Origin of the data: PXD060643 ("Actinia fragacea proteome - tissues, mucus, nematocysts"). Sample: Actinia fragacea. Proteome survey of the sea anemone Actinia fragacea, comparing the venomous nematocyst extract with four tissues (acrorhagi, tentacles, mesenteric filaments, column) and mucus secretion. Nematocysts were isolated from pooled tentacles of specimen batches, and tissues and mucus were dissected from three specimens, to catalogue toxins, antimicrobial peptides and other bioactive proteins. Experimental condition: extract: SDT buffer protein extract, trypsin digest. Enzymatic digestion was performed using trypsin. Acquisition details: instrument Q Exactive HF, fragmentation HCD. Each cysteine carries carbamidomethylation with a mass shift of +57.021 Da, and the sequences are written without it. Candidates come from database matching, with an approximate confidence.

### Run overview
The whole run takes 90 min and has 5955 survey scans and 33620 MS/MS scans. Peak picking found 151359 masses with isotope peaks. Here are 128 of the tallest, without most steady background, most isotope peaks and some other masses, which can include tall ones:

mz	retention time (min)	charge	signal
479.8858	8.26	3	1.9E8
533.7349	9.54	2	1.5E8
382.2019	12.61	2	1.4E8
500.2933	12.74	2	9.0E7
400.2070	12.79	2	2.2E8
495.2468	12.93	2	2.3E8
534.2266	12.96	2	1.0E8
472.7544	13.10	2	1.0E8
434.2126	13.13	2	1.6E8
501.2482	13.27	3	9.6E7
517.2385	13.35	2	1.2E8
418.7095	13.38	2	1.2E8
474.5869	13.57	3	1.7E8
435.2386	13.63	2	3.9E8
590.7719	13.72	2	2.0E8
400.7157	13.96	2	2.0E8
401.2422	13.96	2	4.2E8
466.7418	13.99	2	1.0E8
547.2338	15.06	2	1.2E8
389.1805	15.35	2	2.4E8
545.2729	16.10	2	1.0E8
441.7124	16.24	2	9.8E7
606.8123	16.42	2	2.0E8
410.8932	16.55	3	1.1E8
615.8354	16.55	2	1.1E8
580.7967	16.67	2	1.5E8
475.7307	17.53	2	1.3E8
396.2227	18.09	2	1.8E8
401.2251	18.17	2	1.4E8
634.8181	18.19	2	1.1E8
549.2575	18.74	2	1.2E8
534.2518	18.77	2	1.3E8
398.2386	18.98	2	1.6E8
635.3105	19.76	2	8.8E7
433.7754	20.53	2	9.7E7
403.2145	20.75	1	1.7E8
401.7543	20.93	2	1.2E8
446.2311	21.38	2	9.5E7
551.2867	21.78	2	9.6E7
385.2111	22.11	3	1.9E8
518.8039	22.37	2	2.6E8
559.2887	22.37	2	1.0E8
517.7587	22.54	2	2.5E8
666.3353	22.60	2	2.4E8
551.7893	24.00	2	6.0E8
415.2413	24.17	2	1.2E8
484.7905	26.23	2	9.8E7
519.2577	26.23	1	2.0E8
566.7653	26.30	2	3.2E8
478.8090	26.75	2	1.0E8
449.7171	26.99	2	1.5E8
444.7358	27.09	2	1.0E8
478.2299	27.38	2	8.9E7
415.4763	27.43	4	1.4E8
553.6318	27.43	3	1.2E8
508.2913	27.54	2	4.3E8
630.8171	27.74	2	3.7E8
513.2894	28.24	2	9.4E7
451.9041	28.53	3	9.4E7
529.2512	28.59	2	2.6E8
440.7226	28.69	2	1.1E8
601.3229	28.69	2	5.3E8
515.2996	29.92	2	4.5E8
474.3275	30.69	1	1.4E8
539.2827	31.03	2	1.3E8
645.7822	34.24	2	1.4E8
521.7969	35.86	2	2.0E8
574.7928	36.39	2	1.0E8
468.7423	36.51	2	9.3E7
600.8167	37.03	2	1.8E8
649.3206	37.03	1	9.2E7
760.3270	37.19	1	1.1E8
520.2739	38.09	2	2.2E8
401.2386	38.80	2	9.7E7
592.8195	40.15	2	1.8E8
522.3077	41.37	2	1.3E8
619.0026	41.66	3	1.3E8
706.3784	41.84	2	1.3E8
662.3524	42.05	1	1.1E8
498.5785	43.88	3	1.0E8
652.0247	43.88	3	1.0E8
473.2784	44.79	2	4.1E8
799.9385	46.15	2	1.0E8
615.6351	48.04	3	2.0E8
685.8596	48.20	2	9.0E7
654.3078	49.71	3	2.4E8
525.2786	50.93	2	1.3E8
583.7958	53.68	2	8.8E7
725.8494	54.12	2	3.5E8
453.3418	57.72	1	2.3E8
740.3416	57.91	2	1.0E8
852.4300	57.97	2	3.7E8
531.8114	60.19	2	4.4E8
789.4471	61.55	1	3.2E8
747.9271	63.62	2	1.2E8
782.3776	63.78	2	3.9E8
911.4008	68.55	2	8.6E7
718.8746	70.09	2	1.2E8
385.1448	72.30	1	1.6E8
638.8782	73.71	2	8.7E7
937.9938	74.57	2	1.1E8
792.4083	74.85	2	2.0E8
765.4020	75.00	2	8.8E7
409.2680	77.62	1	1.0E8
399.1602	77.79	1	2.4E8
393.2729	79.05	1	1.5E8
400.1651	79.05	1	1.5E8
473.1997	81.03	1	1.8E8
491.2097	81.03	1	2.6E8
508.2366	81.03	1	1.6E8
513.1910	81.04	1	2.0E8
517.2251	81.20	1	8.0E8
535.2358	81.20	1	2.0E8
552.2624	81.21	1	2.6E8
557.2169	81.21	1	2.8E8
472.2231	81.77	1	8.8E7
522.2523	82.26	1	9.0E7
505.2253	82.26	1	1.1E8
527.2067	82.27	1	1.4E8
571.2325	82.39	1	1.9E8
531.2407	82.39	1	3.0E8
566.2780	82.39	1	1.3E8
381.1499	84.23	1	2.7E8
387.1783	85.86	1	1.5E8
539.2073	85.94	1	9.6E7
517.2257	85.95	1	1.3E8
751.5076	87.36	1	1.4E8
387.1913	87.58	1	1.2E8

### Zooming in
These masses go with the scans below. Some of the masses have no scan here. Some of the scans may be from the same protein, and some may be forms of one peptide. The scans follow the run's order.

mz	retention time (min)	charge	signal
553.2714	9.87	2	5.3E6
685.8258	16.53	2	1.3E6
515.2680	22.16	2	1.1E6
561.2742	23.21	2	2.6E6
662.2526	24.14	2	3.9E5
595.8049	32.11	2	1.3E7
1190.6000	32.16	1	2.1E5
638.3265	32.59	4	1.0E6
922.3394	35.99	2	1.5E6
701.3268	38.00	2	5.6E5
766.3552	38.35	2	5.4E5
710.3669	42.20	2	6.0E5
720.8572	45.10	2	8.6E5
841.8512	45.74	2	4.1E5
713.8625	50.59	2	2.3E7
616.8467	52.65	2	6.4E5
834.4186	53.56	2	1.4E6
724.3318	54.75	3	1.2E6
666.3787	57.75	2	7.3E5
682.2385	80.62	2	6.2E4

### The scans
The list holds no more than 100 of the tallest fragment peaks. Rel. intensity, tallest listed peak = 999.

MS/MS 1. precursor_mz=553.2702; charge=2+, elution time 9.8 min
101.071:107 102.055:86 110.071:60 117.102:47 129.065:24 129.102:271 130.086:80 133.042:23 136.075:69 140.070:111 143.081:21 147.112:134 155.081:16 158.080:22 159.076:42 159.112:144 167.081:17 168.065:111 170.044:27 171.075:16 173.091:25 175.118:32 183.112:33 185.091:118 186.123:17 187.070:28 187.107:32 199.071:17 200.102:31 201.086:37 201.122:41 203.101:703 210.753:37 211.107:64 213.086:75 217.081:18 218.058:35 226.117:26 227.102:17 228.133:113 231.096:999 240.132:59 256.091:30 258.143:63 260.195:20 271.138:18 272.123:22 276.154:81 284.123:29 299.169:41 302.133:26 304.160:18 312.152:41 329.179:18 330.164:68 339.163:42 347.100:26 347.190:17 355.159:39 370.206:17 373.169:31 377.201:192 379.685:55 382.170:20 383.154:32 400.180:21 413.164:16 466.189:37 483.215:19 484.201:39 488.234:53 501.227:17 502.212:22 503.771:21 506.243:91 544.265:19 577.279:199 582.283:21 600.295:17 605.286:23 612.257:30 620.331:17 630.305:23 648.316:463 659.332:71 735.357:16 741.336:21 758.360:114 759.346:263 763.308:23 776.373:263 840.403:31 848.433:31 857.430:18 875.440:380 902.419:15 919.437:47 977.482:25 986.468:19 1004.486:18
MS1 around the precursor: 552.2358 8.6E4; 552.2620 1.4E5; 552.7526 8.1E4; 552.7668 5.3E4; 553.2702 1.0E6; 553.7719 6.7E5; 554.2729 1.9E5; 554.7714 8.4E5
Best hit: TEVQAAE[+14.0157]SEK
Assignment confidence: 25%
Also possible: TEVQAAESE[+14.0157]K, probability 10%
Protein: mRNA (guanine-N(7))-methyltransferase (LOC116289651, A0A6P8HIP5, Actinia tenebrosa), if the peptide is right
Ion assignments for the first candidate: 101.071 imm. Q | 102.055 imm. E | 129.102 y1-H2O | 130.086 y1-NH3 | 143.081 int(AA) | 147.112 y1 | 199.071 int(SE-H2O) | 200.102 int(QA) | 203.101 a2 | 213.086 b2-H2O | 217.081 int(SE) | 228.133 int(VQ) | 231.096 b2 | 258.143 y2-H2O | 271.138 int(QAA) | 276.154 y2 | 284.123 int(AE[+14.0157]S-H2O) | 299.169 int(VQA) | 302.133 int(AE[+14.0157]S) | 312.152 b3-H2O | 330.164 b3 | 370.206 int(VQAA) | 373.169 int(AAE[+14.0157]S) | 379.685 y7-H2O²⁺ | 488.234 y4-H2O | 506.243 y4 | 544.265 prec-H2O²⁺ | 577.279 y5 | 582.283 b6-H2O | 600.295 b6 | 630.305 y6-H2O | 648.316 y6 | 758.360 y7-H2O | 759.346 y7-NH3 | 776.373 y7 | 857.430 y8-H2O | 875.440 y8 | 986.468 y9-H2O | 1004.486 y9

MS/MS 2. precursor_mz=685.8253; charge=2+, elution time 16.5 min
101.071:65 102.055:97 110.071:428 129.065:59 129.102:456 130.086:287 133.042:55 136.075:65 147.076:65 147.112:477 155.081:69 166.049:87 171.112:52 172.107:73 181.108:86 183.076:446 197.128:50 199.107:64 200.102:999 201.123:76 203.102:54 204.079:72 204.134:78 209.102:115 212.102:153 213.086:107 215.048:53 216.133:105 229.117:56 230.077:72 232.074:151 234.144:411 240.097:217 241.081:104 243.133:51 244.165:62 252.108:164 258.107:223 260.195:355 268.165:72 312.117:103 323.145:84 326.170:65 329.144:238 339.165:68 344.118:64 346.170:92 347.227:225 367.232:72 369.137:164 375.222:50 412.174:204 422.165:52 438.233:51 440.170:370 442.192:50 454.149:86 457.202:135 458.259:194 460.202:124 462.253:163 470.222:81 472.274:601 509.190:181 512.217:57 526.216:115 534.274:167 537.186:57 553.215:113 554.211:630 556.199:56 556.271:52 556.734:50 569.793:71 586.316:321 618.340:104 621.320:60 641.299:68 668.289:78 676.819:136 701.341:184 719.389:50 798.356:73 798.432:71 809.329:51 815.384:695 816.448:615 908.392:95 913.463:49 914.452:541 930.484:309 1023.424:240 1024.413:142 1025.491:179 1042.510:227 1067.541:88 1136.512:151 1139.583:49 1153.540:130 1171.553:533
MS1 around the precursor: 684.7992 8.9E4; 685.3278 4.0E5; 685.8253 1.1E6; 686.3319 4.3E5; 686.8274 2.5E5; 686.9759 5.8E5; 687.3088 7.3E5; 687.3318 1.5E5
Best hit: AQEQVNDNPDIK
Assignment confidence: 99%
Protein: Aldehyde dehydrogenase, mitochondrial-like (LOC116289167, A0A6P8H691, Actinia tenebrosa)
Ion assignments: 101.071 imm. Q | 102.055 imm. E | 129.102 y1-H2O | 130.086 y1-NH3 | 147.112 y1 | 172.107 a2 | 183.076 b2-NH3 | 200.102 b2 | 201.123 int(DI-CO) | 212.102 int(NP) | 213.086 int(PD) | 229.117 int(DI) | 230.077 int(ND) | 240.097 int(QE-H2O) | 258.107 int(QE) | 260.195 y2 | 312.117 b3-NH3 | 326.170 int(PDI) | 329.144 b3 | 344.118 int(NDN) | 375.222 y3 | 440.170 b4-NH3 | 457.202 b4 | 472.274 y4 | 556.271 b5 | 586.316 y5 | 641.299 y11-H2O²⁺ | 676.819 prec-H2O²⁺ | 701.341 y6 | 798.356 y7-NH3 | 815.384 y7 | 914.452 y8 | 1025.491 y9-NH3 | 1042.510 y9 | 1153.540 y10-H2O | 1171.553 y10

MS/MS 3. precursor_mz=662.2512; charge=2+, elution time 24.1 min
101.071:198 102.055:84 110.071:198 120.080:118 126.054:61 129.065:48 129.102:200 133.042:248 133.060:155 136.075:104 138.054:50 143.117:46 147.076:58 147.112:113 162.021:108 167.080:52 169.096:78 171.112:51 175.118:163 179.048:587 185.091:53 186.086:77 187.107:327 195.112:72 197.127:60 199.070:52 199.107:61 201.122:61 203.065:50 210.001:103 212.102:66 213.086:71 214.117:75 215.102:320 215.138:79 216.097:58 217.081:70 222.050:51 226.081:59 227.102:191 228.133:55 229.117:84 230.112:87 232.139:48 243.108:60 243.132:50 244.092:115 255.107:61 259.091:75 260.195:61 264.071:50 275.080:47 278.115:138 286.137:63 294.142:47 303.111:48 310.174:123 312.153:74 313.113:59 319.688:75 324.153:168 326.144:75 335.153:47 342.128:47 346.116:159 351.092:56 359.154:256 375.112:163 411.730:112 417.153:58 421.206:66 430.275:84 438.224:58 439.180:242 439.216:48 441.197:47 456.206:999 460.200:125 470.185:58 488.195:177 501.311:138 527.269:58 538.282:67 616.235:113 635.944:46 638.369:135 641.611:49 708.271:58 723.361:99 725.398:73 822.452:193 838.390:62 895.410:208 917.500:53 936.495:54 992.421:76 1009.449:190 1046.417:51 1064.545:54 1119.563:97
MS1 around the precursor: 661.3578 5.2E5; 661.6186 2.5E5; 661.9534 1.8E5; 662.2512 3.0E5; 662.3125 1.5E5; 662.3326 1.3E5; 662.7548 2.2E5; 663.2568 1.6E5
Best hit: ANCAAGYCPPEN
Assignment confidence: 90%
Protein: Acidic mammalian chitinase-like (LOC116305530, A0A6P8IZG9, Actinia tenebrosa)
Ion assignments: 102.055 imm. E | 133.042 imm. C(cam) | 133.060 y1 | 136.075 imm. Y | 186.086 b2 | 244.092 y2-H2O | 303.111 int(CAA) | 324.153 int(PPE) | 342.128 y3-NH3 | 346.116 b3 | 359.154 y3 | 417.153 b4 | 439.180 y4-NH3 | 456.206 y4 | 616.235 y5 | 708.271 b7

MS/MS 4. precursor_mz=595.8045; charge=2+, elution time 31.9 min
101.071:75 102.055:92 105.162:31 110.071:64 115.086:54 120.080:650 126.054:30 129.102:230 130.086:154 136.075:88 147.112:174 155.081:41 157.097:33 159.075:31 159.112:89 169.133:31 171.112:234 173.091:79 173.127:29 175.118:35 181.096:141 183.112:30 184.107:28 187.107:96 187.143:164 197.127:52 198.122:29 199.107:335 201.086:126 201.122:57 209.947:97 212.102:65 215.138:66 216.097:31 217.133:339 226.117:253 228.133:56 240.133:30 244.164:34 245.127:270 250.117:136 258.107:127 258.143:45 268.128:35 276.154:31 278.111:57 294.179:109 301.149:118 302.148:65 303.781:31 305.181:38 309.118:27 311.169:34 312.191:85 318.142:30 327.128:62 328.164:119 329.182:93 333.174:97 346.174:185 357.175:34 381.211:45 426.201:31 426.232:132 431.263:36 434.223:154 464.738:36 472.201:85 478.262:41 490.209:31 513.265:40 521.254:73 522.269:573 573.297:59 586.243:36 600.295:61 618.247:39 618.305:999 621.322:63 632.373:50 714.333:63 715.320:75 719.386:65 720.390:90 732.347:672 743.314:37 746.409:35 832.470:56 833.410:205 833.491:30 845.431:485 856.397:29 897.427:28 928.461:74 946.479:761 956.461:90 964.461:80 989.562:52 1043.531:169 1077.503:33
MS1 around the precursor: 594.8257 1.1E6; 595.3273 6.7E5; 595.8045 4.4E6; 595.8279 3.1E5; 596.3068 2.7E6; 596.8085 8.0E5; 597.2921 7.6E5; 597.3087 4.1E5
Best hit: FPTINPSTGEK
Assignment confidence: 99%
Protein: Aldehyde dehydrogenase, mitochondrial-like (LOC116289167, A0A6P8H691, Actinia tenebrosa)
Ion assignments: 102.055 imm. E | 120.080 imm. F | 129.102 y1-H2O | 130.086 y1-NH3 | 147.112 y1 | 159.075 int(TG) | 171.112 int(PT-CO) | 181.096 int(PT-H2O) | 184.107 int(NP-CO) | 187.143 int(TI-CO) | 197.127 int(TI-H2O) | 199.107 int(PT) | 212.102 int(NP) | 215.138 int(TI) | 217.133 a2 | 228.133 int(IN) | 245.127 b2 | 258.143 y2-H2O | 276.154 y2 | 294.179 int(PTI-H2O) | 311.169 int(TIN-H2O) | 312.191 int(PTI) | 328.164 b3-H2O | 329.182 int(TIN) | 333.174 y3 | 346.174 b3 | 426.232 int(PTIN) | 434.223 y4 | 464.738 y9-H2O²⁺ | 472.201 int(PSTGE) | 513.265 y10-H2O²⁺ | 521.254 y5 | 522.269 y10²⁺ | 573.297 b5 | 600.295 y6-H2O | 618.305 y6 | 714.333 y7-H2O | 715.320 y7-NH3 | 732.347 y7 | 845.431 y8 | 928.461 y9-H2O | 946.479 y9 | 1043.531 y10

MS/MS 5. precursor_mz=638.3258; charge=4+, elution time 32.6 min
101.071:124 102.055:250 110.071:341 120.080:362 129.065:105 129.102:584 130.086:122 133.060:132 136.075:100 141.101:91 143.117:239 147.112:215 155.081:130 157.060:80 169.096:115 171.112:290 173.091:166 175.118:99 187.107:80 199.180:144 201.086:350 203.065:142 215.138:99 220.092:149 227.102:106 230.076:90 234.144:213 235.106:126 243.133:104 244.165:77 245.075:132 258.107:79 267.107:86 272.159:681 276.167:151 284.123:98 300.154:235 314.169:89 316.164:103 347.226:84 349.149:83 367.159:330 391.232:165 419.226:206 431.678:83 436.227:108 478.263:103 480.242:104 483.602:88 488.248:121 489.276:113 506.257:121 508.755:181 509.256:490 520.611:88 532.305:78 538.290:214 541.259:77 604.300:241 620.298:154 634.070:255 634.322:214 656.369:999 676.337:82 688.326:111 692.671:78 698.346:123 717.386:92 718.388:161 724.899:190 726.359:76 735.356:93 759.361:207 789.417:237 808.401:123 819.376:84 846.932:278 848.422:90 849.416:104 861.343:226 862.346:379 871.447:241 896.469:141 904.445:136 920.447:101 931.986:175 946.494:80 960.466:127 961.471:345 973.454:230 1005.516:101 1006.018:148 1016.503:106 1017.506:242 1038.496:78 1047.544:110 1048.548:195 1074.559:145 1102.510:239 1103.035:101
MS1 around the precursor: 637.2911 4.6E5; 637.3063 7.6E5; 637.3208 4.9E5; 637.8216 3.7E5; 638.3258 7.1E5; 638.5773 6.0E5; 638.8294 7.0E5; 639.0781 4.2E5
Best hit: KGPEEFAVDEHPRPQSTLGQLSK
Assignment confidence: 75%
Ion assignments: 101.071 imm. Q | 102.055 imm. E | 110.071 imm. H | 120.080 imm. F | 129.102 y1-H2O | 130.086 y1-NH3 | 147.112 y1 | 169.096 b2-NH3 | 234.144 y2 | 272.159 int(TLG) | 284.123 int(GPE) | 347.226 y3 | 483.602 y13³⁺ | 532.305 y5 | 541.259 b5 | 634.070 prec-NH3⁴⁺ | 634.322 prec-NH3⁴⁺ 13C | 656.369 y12²⁺ | 688.326 b6 | 692.671 b19³⁺ | 724.899 y13²⁺ | 735.356 b20³⁺ | 759.361 b7 | 789.417 y14²⁺ | 846.932 y15²⁺ | 896.469 y16²⁺ | 931.986 y17²⁺ | 973.454 b9 | 1005.516 y18²⁺ | 1006.018 y18²⁺ 13C | 1038.496 b19²⁺ | 1102.510 b10

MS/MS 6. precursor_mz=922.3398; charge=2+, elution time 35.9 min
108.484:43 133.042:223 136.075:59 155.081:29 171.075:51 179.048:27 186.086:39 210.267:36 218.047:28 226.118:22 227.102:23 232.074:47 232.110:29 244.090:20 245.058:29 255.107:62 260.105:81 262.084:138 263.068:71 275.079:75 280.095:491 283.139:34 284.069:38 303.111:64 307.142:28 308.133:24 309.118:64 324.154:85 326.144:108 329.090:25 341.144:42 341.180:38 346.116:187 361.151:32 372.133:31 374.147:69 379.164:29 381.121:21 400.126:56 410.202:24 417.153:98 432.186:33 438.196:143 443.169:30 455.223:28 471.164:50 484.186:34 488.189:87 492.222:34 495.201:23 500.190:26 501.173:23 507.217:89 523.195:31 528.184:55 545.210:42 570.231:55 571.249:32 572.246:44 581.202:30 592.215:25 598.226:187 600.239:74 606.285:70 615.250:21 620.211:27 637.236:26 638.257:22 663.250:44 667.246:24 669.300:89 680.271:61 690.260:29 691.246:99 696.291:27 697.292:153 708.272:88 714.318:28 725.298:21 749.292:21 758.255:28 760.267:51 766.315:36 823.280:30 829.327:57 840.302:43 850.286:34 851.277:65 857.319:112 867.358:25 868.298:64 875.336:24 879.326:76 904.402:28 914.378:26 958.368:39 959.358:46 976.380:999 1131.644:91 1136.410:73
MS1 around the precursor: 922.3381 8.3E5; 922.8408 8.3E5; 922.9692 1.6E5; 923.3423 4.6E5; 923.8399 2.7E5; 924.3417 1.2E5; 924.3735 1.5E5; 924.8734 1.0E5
Against scan 3, this peptide measures about 520.18 Da heavier. Shared peaks include that scan's b2, b3, b4 and b7. Shifted by that mass: that scan's y3 to 879.326 (y7 here), y4 to 976.380 (y8 here), y5 to 1136.410 (y9 here).
Best hit: ANCAAGYCPPENCVCT
Assignment confidence: 98%
Protein: Acidic mammalian chitinase-like (LOC116305530, A0A6P8IZG9, Actinia tenebrosa)
Ion assignments: 133.042 imm. C(cam) | 136.075 imm. Y | 186.086 b2 | 227.102 int(PE) | 232.074 int(CA) | 232.110 int(CV-CO) | 244.090 int(EN) | 260.105 int(CV) | 262.084 y2-H2O | 275.079 int(NC) | 280.095 y2 | 303.111 int(CAA) | 324.154 int(PPE) | 329.090 b3-NH3 | 341.144 int(PEN) | 346.116 b3 | 361.151 y3-H2O | 374.147 int(NCV) | 379.164 y3 | 381.121 int(GYC) | 400.126 b4-NH3 | 417.153 b4 | 438.196 int(PPEN) | 471.164 b5-NH3 | 484.186 int(CPPE) | 488.189 b5 | 501.173 int(PENC) | 528.184 b6-NH3 | 545.210 b6 | 598.226 int(PPENC) | 600.239 int(PENCV) | 690.260 b7-H2O | 691.246 b7-NH3 | 697.292 int(PPENCV) | 708.272 b7 | 760.267 int(PENCVC) | 840.302 a8 | 850.286 b8-H2O | 851.277 b8-NH3 | 868.298 b8 | 879.326 y7 | 958.368 y8-H2O | 959.358 y8-NH3 | 976.380 y8 | 1136.410 y9

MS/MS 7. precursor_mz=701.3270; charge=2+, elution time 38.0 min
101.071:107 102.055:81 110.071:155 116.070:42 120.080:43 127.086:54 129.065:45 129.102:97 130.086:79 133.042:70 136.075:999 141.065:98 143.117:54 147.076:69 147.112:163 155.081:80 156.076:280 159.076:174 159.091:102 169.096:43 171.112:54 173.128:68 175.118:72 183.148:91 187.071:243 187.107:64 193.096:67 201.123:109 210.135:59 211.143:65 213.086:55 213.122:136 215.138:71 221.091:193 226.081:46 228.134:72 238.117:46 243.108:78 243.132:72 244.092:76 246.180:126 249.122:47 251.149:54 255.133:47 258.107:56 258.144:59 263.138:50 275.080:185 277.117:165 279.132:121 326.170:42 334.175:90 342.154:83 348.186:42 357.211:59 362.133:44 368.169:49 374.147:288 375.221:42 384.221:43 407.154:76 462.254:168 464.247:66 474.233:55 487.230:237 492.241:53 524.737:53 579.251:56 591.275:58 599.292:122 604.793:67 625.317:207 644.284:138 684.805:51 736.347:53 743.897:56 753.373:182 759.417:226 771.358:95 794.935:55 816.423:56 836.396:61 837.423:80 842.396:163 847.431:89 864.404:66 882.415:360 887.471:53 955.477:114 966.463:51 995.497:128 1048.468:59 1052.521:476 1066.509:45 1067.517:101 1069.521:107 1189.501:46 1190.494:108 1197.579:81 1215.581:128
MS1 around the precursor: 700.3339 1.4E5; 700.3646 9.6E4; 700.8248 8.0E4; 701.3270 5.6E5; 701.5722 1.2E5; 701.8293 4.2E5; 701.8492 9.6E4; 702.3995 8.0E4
Best hit: GEYGLEQYSEVK
Assignment confidence: 99%
Protein: Aldehyde dehydrogenase, mitochondrial-like (LOC116289167, A0A6P8H691, Actinia tenebrosa)
Ion assignments: 101.071 imm. Q | 102.055 imm. E | 129.102 y1-H2O | 130.086 y1-NH3 | 136.075 imm. Y | 147.112 y1 | 159.076 a2 | 187.071 b2 | 246.180 y2 | 334.175 int(YGL) | 357.211 y3-H2O | 375.221 y3 | 407.154 b4 | 462.254 y4 | 599.292 y10-H2O²⁺ | 625.317 y5 | 736.347 y6-NH3 | 753.373 y6 | 864.404 y7-H2O | 882.415 y7 | 995.497 y8 | 1052.521 y9 | 1197.579 y10-H2O | 1215.581 y10

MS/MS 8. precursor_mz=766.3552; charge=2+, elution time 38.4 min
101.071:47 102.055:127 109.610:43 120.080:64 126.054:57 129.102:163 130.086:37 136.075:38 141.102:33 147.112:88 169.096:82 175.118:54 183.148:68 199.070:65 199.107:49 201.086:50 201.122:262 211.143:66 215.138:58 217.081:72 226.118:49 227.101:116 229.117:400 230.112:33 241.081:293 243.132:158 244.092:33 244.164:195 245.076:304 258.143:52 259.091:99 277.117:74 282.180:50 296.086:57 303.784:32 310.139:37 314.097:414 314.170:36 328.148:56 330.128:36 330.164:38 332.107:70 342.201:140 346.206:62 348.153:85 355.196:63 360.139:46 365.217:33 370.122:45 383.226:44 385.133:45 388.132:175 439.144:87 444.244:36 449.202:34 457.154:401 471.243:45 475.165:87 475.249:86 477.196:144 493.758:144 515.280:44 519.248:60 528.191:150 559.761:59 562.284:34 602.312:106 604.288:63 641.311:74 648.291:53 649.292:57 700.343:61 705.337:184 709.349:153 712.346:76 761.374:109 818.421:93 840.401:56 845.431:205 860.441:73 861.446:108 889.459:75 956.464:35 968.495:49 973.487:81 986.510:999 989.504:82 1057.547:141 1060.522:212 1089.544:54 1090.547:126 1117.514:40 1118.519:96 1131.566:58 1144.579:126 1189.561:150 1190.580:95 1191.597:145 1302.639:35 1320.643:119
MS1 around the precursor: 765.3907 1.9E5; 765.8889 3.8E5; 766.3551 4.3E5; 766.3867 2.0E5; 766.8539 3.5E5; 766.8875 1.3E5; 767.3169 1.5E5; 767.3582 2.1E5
Best hit: [+42.0106]-TDESAPALTEEAQK
Assignment confidence: 99%
Protein: Heterogeneous nuclear ribonucleoprotein R-like (LOC116302305, A0A6P8IKW7, Actinia tenebrosa)
Ion assignments: 101.071 imm. Q | 102.055 imm. E | 129.102 y1-H2O | 130.086 y1-NH3 | 147.112 y1 | 241.081 b2-H2O | 258.143 y2-NH3 | 259.091 b2 | 282.180 int(PAL) | 314.097 int(DES-H2O) | 330.128 int(EEA) | 332.107 int(DES) | 346.206 y3 | 360.139 a3 | 370.122 b3-H2O | 383.226 int(PALT) | 388.132 b3 | 457.154 b4-H2O | 475.165 b4 | 475.249 y4 | 493.758 y9²⁺ | 528.191 b5-H2O | 604.288 y5 | 641.311 int(PALTEE) | 705.337 y6 | 818.421 y7 | 889.459 y8 | 968.495 y9-H2O | 986.510 y9 | 1057.547 y10 | 1144.579 y11

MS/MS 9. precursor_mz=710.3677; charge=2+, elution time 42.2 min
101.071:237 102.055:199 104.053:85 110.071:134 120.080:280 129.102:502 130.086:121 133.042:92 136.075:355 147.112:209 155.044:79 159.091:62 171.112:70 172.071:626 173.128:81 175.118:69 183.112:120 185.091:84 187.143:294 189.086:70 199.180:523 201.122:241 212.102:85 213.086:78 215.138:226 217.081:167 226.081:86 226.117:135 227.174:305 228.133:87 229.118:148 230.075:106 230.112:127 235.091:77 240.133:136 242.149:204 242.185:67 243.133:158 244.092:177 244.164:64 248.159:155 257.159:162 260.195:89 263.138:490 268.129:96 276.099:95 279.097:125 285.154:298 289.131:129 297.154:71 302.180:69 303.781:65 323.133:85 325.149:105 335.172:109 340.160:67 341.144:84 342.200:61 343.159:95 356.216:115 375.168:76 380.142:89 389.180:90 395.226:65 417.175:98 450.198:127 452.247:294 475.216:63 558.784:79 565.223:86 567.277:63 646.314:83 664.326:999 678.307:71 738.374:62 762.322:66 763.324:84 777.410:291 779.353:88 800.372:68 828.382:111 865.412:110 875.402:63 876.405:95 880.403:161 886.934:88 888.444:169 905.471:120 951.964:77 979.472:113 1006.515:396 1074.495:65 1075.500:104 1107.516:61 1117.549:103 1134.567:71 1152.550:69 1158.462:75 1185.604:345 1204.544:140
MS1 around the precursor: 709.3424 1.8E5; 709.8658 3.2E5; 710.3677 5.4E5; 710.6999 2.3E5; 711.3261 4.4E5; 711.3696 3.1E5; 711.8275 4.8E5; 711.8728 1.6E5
Best hit: GNLQTQLPDGFTK as its M+1 isotope
Assignment confidence: 99%
Protein: Protein phosphatase 1 regulatory subunit 32-like (LOC116292816, A0A6P8HM15, Actinia tenebrosa)
Ion assignments: 101.071 imm. Q | 120.080 imm. F | 129.102 y1-H2O | 130.086 y1-NH3 | 147.112 y1 | 155.044 b2-NH3 | 172.071 b2 | 248.159 y2 | 257.159 a3 | 268.129 b3-NH3 | 285.154 b3 | 395.226 y3 | 417.175 int(PDGF) | 452.247 y4 | 558.784 y10-H2O²⁺ | 567.277 y5 | 646.314 y6-H2O | 664.326 y6 | 738.374 b7-NH3 | 777.410 y7 | 888.444 y8-NH3 | 905.471 y8 | 1006.515 y9 | 1117.549 y10-NH3 | 1134.567 y10

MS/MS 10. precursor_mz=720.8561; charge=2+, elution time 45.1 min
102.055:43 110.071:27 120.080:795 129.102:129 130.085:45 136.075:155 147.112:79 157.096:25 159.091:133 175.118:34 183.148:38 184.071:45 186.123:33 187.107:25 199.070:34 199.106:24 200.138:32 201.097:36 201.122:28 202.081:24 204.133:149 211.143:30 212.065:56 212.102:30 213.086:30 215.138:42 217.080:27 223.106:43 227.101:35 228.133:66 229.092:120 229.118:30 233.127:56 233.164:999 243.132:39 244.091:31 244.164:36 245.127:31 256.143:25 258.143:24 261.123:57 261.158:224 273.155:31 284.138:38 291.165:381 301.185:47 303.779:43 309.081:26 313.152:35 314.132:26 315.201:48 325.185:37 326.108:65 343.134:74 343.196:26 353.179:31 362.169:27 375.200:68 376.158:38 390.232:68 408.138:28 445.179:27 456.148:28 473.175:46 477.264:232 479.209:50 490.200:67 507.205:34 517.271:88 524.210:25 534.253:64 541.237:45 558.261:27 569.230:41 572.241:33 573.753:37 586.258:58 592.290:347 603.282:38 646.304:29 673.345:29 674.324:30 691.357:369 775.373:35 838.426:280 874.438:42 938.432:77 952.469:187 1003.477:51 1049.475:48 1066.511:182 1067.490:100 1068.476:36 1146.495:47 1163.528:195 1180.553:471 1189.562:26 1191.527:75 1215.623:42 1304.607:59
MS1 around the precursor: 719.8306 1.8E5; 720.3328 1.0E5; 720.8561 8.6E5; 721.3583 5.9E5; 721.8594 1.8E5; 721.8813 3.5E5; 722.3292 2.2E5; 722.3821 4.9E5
Best hit: FINNNFVDSVSGK
Assignment confidence: 99%
Protein: Aldehyde dehydrogenase, mitochondrial-like (LOC116289167, A0A6P8H691, Actinia tenebrosa)
Ion assignments: 120.080 imm. F | 129.102 y1-H2O | 130.085 y1-NH3 | 147.112 y1 | 186.123 y2-H2O | 187.107 y2-NH3 | 200.138 int(IN-CO) | 201.097 int(NN-CO) | 204.133 y2 | 228.133 int(IN) | 229.092 int(NN) | 233.164 a2 | 261.158 b2 | 273.155 y3-H2O | 291.165 y3 | 343.134 int(NNN) | 362.169 int(FVD) | 375.200 b3 | 376.158 int(NNF) | 390.232 y4 | 477.264 y5 | 490.200 int(NNNF) | 586.258 b5-NH3 | 592.290 y6 | 603.282 b5 | 673.345 y7-H2O | 691.357 y7 | 838.426 y8 | 952.469 y9 | 1049.475 y10-NH3 | 1066.511 y10 | 1163.528 y11-NH3 | 1180.553 y11

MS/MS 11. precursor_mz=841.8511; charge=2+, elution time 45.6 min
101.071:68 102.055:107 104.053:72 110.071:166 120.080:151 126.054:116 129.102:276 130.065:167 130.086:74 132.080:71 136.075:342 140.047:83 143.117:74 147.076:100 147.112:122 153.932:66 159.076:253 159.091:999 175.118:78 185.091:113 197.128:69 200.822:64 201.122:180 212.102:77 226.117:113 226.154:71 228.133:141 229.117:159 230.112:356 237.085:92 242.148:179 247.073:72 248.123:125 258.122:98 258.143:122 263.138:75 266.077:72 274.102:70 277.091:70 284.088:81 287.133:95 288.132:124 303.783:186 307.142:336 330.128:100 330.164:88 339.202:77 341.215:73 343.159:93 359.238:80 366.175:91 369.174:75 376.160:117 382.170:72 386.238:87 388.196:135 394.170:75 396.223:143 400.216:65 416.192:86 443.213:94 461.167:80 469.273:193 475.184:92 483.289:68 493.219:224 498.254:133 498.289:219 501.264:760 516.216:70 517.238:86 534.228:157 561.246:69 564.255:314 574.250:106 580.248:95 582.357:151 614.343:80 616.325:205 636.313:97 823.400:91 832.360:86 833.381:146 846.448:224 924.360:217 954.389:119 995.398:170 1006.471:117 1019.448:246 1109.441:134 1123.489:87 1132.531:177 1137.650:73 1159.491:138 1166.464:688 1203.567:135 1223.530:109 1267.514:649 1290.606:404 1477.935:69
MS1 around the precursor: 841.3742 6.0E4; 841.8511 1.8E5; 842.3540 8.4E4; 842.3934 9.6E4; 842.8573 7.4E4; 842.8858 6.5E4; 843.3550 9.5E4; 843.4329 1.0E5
Best hit: TGAWTGNANMDAWCK
Assignment confidence: 99%
Protein: Acidic mammalian chitinase-like (LOC116305530, A0A6P8IZG9, Actinia tenebrosa)
Ion assignments: 104.053 imm. M | 129.102 y1-H2O | 130.086 y1-NH3 | 147.112 y1 | 159.076 b2 | 159.091 imm. W | 212.102 b3-H2O | 230.112 b3 | 307.142 y2 | 388.196 a4 | 416.192 b4 | 493.219 y3 | 517.238 b5 | 564.255 y4 | 924.360 y7 | 995.398 y8 | 1109.441 y9 | 1166.464 y10 | 1267.514 y11

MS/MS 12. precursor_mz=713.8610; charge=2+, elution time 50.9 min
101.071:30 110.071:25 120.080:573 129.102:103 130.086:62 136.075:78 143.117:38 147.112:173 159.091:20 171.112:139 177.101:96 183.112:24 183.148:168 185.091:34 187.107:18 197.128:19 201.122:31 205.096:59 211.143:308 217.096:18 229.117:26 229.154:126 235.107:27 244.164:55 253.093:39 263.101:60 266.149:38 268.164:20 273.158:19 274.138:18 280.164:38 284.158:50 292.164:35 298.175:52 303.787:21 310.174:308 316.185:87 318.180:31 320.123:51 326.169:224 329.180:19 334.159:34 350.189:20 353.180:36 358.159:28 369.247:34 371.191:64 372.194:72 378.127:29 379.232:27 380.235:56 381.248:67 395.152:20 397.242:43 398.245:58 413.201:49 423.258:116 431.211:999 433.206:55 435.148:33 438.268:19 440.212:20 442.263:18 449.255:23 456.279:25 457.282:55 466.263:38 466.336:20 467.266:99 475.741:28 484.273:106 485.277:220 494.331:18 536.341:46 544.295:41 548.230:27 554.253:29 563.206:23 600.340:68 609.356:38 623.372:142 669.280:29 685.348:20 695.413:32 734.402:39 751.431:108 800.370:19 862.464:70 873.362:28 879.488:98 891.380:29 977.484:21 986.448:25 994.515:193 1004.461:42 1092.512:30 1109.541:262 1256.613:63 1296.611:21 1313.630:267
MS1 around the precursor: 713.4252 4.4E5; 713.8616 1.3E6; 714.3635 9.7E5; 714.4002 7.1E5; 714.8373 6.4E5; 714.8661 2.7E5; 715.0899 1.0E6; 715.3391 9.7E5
Best hit: IGFDDQQSLIYK
Assignment confidence: 99%
Protein: Acidic mammalian chitinase-like (LOC116305530, A0A6P8IZG9, Actinia tenebrosa)
Ion assignments: 101.071 imm. Q | 120.080 imm. F | 129.102 y1-H2O | 130.086 y1-NH3 | 136.075 imm. Y | 143.117 a2 | 147.112 y1 | 171.112 b2 | 177.101 int(GF-CO) | 183.112 int(SL-H2O) | 201.122 int(SL) | 205.096 int(GF) | 235.107 int(FD-CO) | 263.101 int(FD) | 292.164 y2-H2O | 310.174 y2 | 318.180 b3 | 320.123 int(GFD) | 329.180 int(QSL) | 378.127 int(FDD) | 423.258 y3 | 433.206 b4 | 435.148 int(GFDD) | 442.263 int(QSLI) | 536.341 y4 | 548.230 b5 | 623.372 y5 | 734.402 y6-NH3 | 751.431 y6 | 862.464 y7-NH3 | 873.362 b8-H2O | 879.488 y7 | 891.380 b8 | 977.484 y8-NH3 | 986.448 b9-H2O | 994.515 y8 | 1004.461 b9 | 1092.512 y9-NH3 | 1109.541 y9 | 1256.613 y10 | 1296.611 y11-NH3 | 1313.630 y11

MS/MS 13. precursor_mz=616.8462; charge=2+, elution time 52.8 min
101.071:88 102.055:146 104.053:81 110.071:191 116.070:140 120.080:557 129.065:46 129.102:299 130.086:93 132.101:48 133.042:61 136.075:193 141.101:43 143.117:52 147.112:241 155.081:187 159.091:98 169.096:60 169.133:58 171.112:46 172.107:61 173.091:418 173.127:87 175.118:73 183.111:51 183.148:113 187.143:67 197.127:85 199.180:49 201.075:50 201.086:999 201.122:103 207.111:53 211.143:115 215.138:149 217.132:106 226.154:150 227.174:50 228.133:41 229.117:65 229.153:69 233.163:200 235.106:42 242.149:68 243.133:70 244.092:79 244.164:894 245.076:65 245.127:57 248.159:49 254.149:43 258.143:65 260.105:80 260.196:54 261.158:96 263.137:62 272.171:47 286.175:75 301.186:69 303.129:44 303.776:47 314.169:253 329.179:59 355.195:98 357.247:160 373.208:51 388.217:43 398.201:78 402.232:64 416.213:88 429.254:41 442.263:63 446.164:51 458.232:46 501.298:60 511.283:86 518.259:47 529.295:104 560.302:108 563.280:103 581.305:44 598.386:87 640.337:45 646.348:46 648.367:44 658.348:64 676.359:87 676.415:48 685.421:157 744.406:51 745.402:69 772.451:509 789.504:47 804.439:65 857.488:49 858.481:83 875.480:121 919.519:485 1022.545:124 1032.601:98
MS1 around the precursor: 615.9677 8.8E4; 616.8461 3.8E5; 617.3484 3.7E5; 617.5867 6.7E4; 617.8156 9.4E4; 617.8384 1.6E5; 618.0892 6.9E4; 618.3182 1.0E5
Best hit: AEIFSSGALLPK
Assignment confidence: 99%
Protein: Heterogeneous nuclear ribonucleoprotein R-like (LOC116302305, A0A6P8IKW7, Actinia tenebrosa)
Ion assignments: 101.071 int(GA-CO) | 102.055 imm. E | 120.080 imm. F | 129.065 int(GA) | 129.102 y1-H2O | 130.086 y1-NH3 | 147.112 y1 | 173.091 a2 | 183.148 int(LP-CO) | 199.180 int(LL-CO) | 201.086 b2 | 207.111 int(FS-CO) | 211.143 int(LP) | 215.138 int(EI-CO) | 226.154 y2-H2O | 227.174 int(LL) | 233.163 int(IF-CO) | 235.106 int(FS) | 242.149 int(GAL) | 243.133 int(EI) | 244.164 y2 | 261.158 int(IF) | 286.175 a3 | 303.129 int(SSGA) | 314.169 b3 | 329.179 int(SGAL) | 357.247 y3 | 598.386 y6 | 685.421 y7 | 772.451 y8 | 919.519 y9 | 1032.601 y10

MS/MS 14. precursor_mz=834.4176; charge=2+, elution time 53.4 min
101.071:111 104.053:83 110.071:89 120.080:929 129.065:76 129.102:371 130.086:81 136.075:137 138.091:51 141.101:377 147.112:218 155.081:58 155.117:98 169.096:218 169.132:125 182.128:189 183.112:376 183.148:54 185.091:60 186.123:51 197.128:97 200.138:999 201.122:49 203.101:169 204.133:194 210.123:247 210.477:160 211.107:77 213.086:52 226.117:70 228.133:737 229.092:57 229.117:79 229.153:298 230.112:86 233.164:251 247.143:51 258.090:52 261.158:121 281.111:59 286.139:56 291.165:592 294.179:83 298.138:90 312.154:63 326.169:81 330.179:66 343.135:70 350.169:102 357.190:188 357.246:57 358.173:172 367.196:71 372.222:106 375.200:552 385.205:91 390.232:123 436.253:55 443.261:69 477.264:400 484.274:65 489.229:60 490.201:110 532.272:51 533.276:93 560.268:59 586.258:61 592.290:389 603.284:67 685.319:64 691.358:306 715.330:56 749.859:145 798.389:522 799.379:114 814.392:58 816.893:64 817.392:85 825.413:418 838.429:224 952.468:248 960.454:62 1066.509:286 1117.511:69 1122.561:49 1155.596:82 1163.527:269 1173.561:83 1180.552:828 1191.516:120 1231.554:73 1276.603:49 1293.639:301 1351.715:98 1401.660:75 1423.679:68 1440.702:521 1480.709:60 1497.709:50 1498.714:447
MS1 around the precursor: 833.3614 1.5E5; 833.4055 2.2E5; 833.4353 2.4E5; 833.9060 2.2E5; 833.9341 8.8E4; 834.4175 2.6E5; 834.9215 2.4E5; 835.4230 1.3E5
Against scan 10, this peptide measures about 227.12 Da heavier. Shared peaks include that scan's y4, y5, y6, y7, y8, y9, y10 and y11.
Best hit: QVFINNNFVDSVSGK
Assignment confidence: 99%
Protein: Aldehyde dehydrogenase, mitochondrial-like (LOC116289167, A0A6P8H691, Actinia tenebrosa)
Ion assignments: 101.071 a1 | 120.080 imm. F | 129.102 y1-H2O | 130.086 y1-NH3 | 147.112 y1 | 186.123 y2-H2O | 200.138 a2 | 204.133 y2 | 210.123 b2-H2O | 211.107 b2-NH3 | 228.133 b2 | 229.092 int(NN) | 233.164 int(FI-CO) | 247.143 int(VF) | 261.158 int(FI) | 291.165 y3 | 343.135 int(NNN) | 357.190 b3-H2O | 358.173 b3-NH3 | 372.222 y4-H2O | 375.200 b3 | 390.232 y4 | 477.264 y5 | 490.201 int(NNNF) | 592.290 y6 | 691.358 y7 | 825.413 prec-H2O²⁺ | 838.429 y8 | 952.468 y9 | 960.454 b8-NH3 | 1066.509 y10 | 1163.527 y11-NH3 | 1173.561 b10-H2O | 1180.552 y11 | 1276.603 y12-NH3 | 1293.639 y12 | 1423.679 y13-NH3 | 1440.702 y13

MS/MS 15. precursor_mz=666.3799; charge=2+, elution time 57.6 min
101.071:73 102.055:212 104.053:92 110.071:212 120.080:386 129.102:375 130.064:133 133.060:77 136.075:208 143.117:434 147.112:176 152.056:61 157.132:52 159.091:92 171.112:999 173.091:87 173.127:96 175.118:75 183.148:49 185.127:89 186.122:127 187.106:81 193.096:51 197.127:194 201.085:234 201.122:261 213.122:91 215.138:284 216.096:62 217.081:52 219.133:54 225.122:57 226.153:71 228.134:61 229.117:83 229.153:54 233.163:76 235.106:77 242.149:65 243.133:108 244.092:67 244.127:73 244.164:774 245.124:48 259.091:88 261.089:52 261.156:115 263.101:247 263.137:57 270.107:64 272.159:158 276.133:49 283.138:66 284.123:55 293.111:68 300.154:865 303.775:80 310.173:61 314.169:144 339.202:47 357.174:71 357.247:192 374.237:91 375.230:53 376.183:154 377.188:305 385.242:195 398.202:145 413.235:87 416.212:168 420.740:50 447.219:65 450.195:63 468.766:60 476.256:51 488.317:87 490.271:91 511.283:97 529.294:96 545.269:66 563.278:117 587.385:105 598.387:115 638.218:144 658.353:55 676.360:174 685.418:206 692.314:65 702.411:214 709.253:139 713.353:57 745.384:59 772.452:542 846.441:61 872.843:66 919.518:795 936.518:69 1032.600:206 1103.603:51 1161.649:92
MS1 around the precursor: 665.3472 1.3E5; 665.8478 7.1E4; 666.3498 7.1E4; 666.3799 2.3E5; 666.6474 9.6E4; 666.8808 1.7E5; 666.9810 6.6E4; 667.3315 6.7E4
Compared with scan 13, this peptide measures about 99.07 Da heavier. Shared peaks include scan 13's y1, y2, y3, y6, y7, y8, y9 and y10. Moved by the same mass: that scan's b2 to 300.154 (b3 here), b3 to 413.235 (b4 here).
Best hit: VAEIFSSGALLPK
Assignment confidence: 99%
Protein: Heterogeneous nuclear ribonucleoprotein R-like (LOC116302305, A0A6P8IKW7, Actinia tenebrosa)
Ion assignments: 102.055 imm. E | 120.080 imm. F | 129.102 y1-H2O | 143.117 a2 | 147.112 y1 | 157.132 int(AL-CO) | 171.112 b2 | 173.091 int(AE-CO) | 185.127 int(AL) | 201.085 int(AE) | 215.138 int(EI-CO) | 216.096 int(SGA) | 225.122 int(EI-H2O) | 226.153 y2-H2O | 233.163 int(IF-CO) | 235.106 int(FS) | 242.149 int(GAL) | 243.133 int(EI) | 244.164 y2 | 261.156 int(IF) | 272.159 a3 | 300.154 b3 | 314.169 int(AEI) | 357.247 y3 | 385.242 a4 | 413.235 b4 | 598.387 y6 | 685.418 y7 | 772.452 y8 | 919.518 y9 | 1032.600 y10 | 1161.649 y11

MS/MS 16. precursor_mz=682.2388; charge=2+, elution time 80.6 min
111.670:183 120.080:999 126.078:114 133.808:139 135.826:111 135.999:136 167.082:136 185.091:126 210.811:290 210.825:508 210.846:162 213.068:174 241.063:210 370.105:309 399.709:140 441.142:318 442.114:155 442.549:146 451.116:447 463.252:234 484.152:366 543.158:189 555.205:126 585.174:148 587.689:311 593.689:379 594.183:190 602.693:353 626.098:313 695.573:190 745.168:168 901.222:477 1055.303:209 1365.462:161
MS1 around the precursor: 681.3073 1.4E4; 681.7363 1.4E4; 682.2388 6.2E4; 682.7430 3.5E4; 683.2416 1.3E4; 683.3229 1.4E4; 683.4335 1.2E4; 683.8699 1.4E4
Best hit: unidentified

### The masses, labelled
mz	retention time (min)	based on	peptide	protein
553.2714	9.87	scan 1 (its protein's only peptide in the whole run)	TEVQAAE[+14.0157]SEK (only a guess)	mRNA (guanine-N(7))-methyltransferase (A0A6P8HIP5), if the peptide is right (rests on one peptide)
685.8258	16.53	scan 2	AQEQVNDNPDIK	Aldehyde dehydrogenase, mitochondrial-like (A0A6P8H691)
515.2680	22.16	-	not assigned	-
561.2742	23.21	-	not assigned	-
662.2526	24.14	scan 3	ANCAAGYCPPEN	Acidic mammalian chitinase-like (A0A6P8IZG9)
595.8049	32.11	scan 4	FPTINPSTGEK	Aldehyde dehydrogenase, mitochondrial-like (A0A6P8H691)
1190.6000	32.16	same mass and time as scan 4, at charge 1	FPTINPSTGEK	Aldehyde dehydrogenase, mitochondrial-like (A0A6P8H691)
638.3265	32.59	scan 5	KGPEEFAVDEHPRPQSTLGQLSK (uncertain)	-
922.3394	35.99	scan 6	ANCAAGYCPPENCVCT	Acidic mammalian chitinase-like (A0A6P8IZG9)
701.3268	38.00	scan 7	GEYGLEQYSEVK	Aldehyde dehydrogenase, mitochondrial-like (A0A6P8H691)
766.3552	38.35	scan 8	[+42.0106]-TDESAPALTEEAQK	Heterogeneous nuclear ribonucleoprotein R-like (A0A6P8IKW7)
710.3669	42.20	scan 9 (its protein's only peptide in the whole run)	GNLQTQLPDGFTK as its M+1 isotope	Protein phosphatase 1 regulatory subunit 32-like (A0A6P8HM15) (rests on one peptide)
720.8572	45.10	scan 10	FINNNFVDSVSGK	Aldehyde dehydrogenase, mitochondrial-like (A0A6P8H691)
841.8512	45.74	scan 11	TGAWTGNANMDAWCK	Acidic mammalian chitinase-like (A0A6P8IZG9)
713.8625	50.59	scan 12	IGFDDQQSLIYK	Acidic mammalian chitinase-like (A0A6P8IZG9)
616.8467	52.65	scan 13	AEIFSSGALLPK	Heterogeneous nuclear ribonucleoprotein R-like (A0A6P8IKW7)
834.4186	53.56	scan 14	QVFINNNFVDSVSGK	Aldehyde dehydrogenase, mitochondrial-like (A0A6P8H691)
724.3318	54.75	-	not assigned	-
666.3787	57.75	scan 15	VAEIFSSGALLPK	Heterogeneous nuclear ribonucleoprotein R-like (A0A6P8IKW7)
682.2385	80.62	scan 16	not assigned	-

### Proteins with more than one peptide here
- Scans 2, 4, 7, 10 and 14: 5 peptides of Aldehyde dehydrogenase, mitochondrial-like (LOC116289167, A0A6P8H691, Actinia tenebrosa). These scans cover residues 31-42, 45-59, 61-71 and 502-513 of its 524 residues.
- Scans 3, 6, 11 and 12: 4 peptides of Acidic mammalian chitinase-like (LOC116305530, A0A6P8IZG9, Actinia tenebrosa). These scans cover residues 612-623 and 727-757 of its 757 residues.
- Scans 8, 13 and 15: 3 peptides of Heterogeneous nuclear ribonucleoprotein R-like (LOC116302305, A0A6P8IKW7, Actinia tenebrosa). These scans cover residues 2-15 and 29-41 of its 636 residues.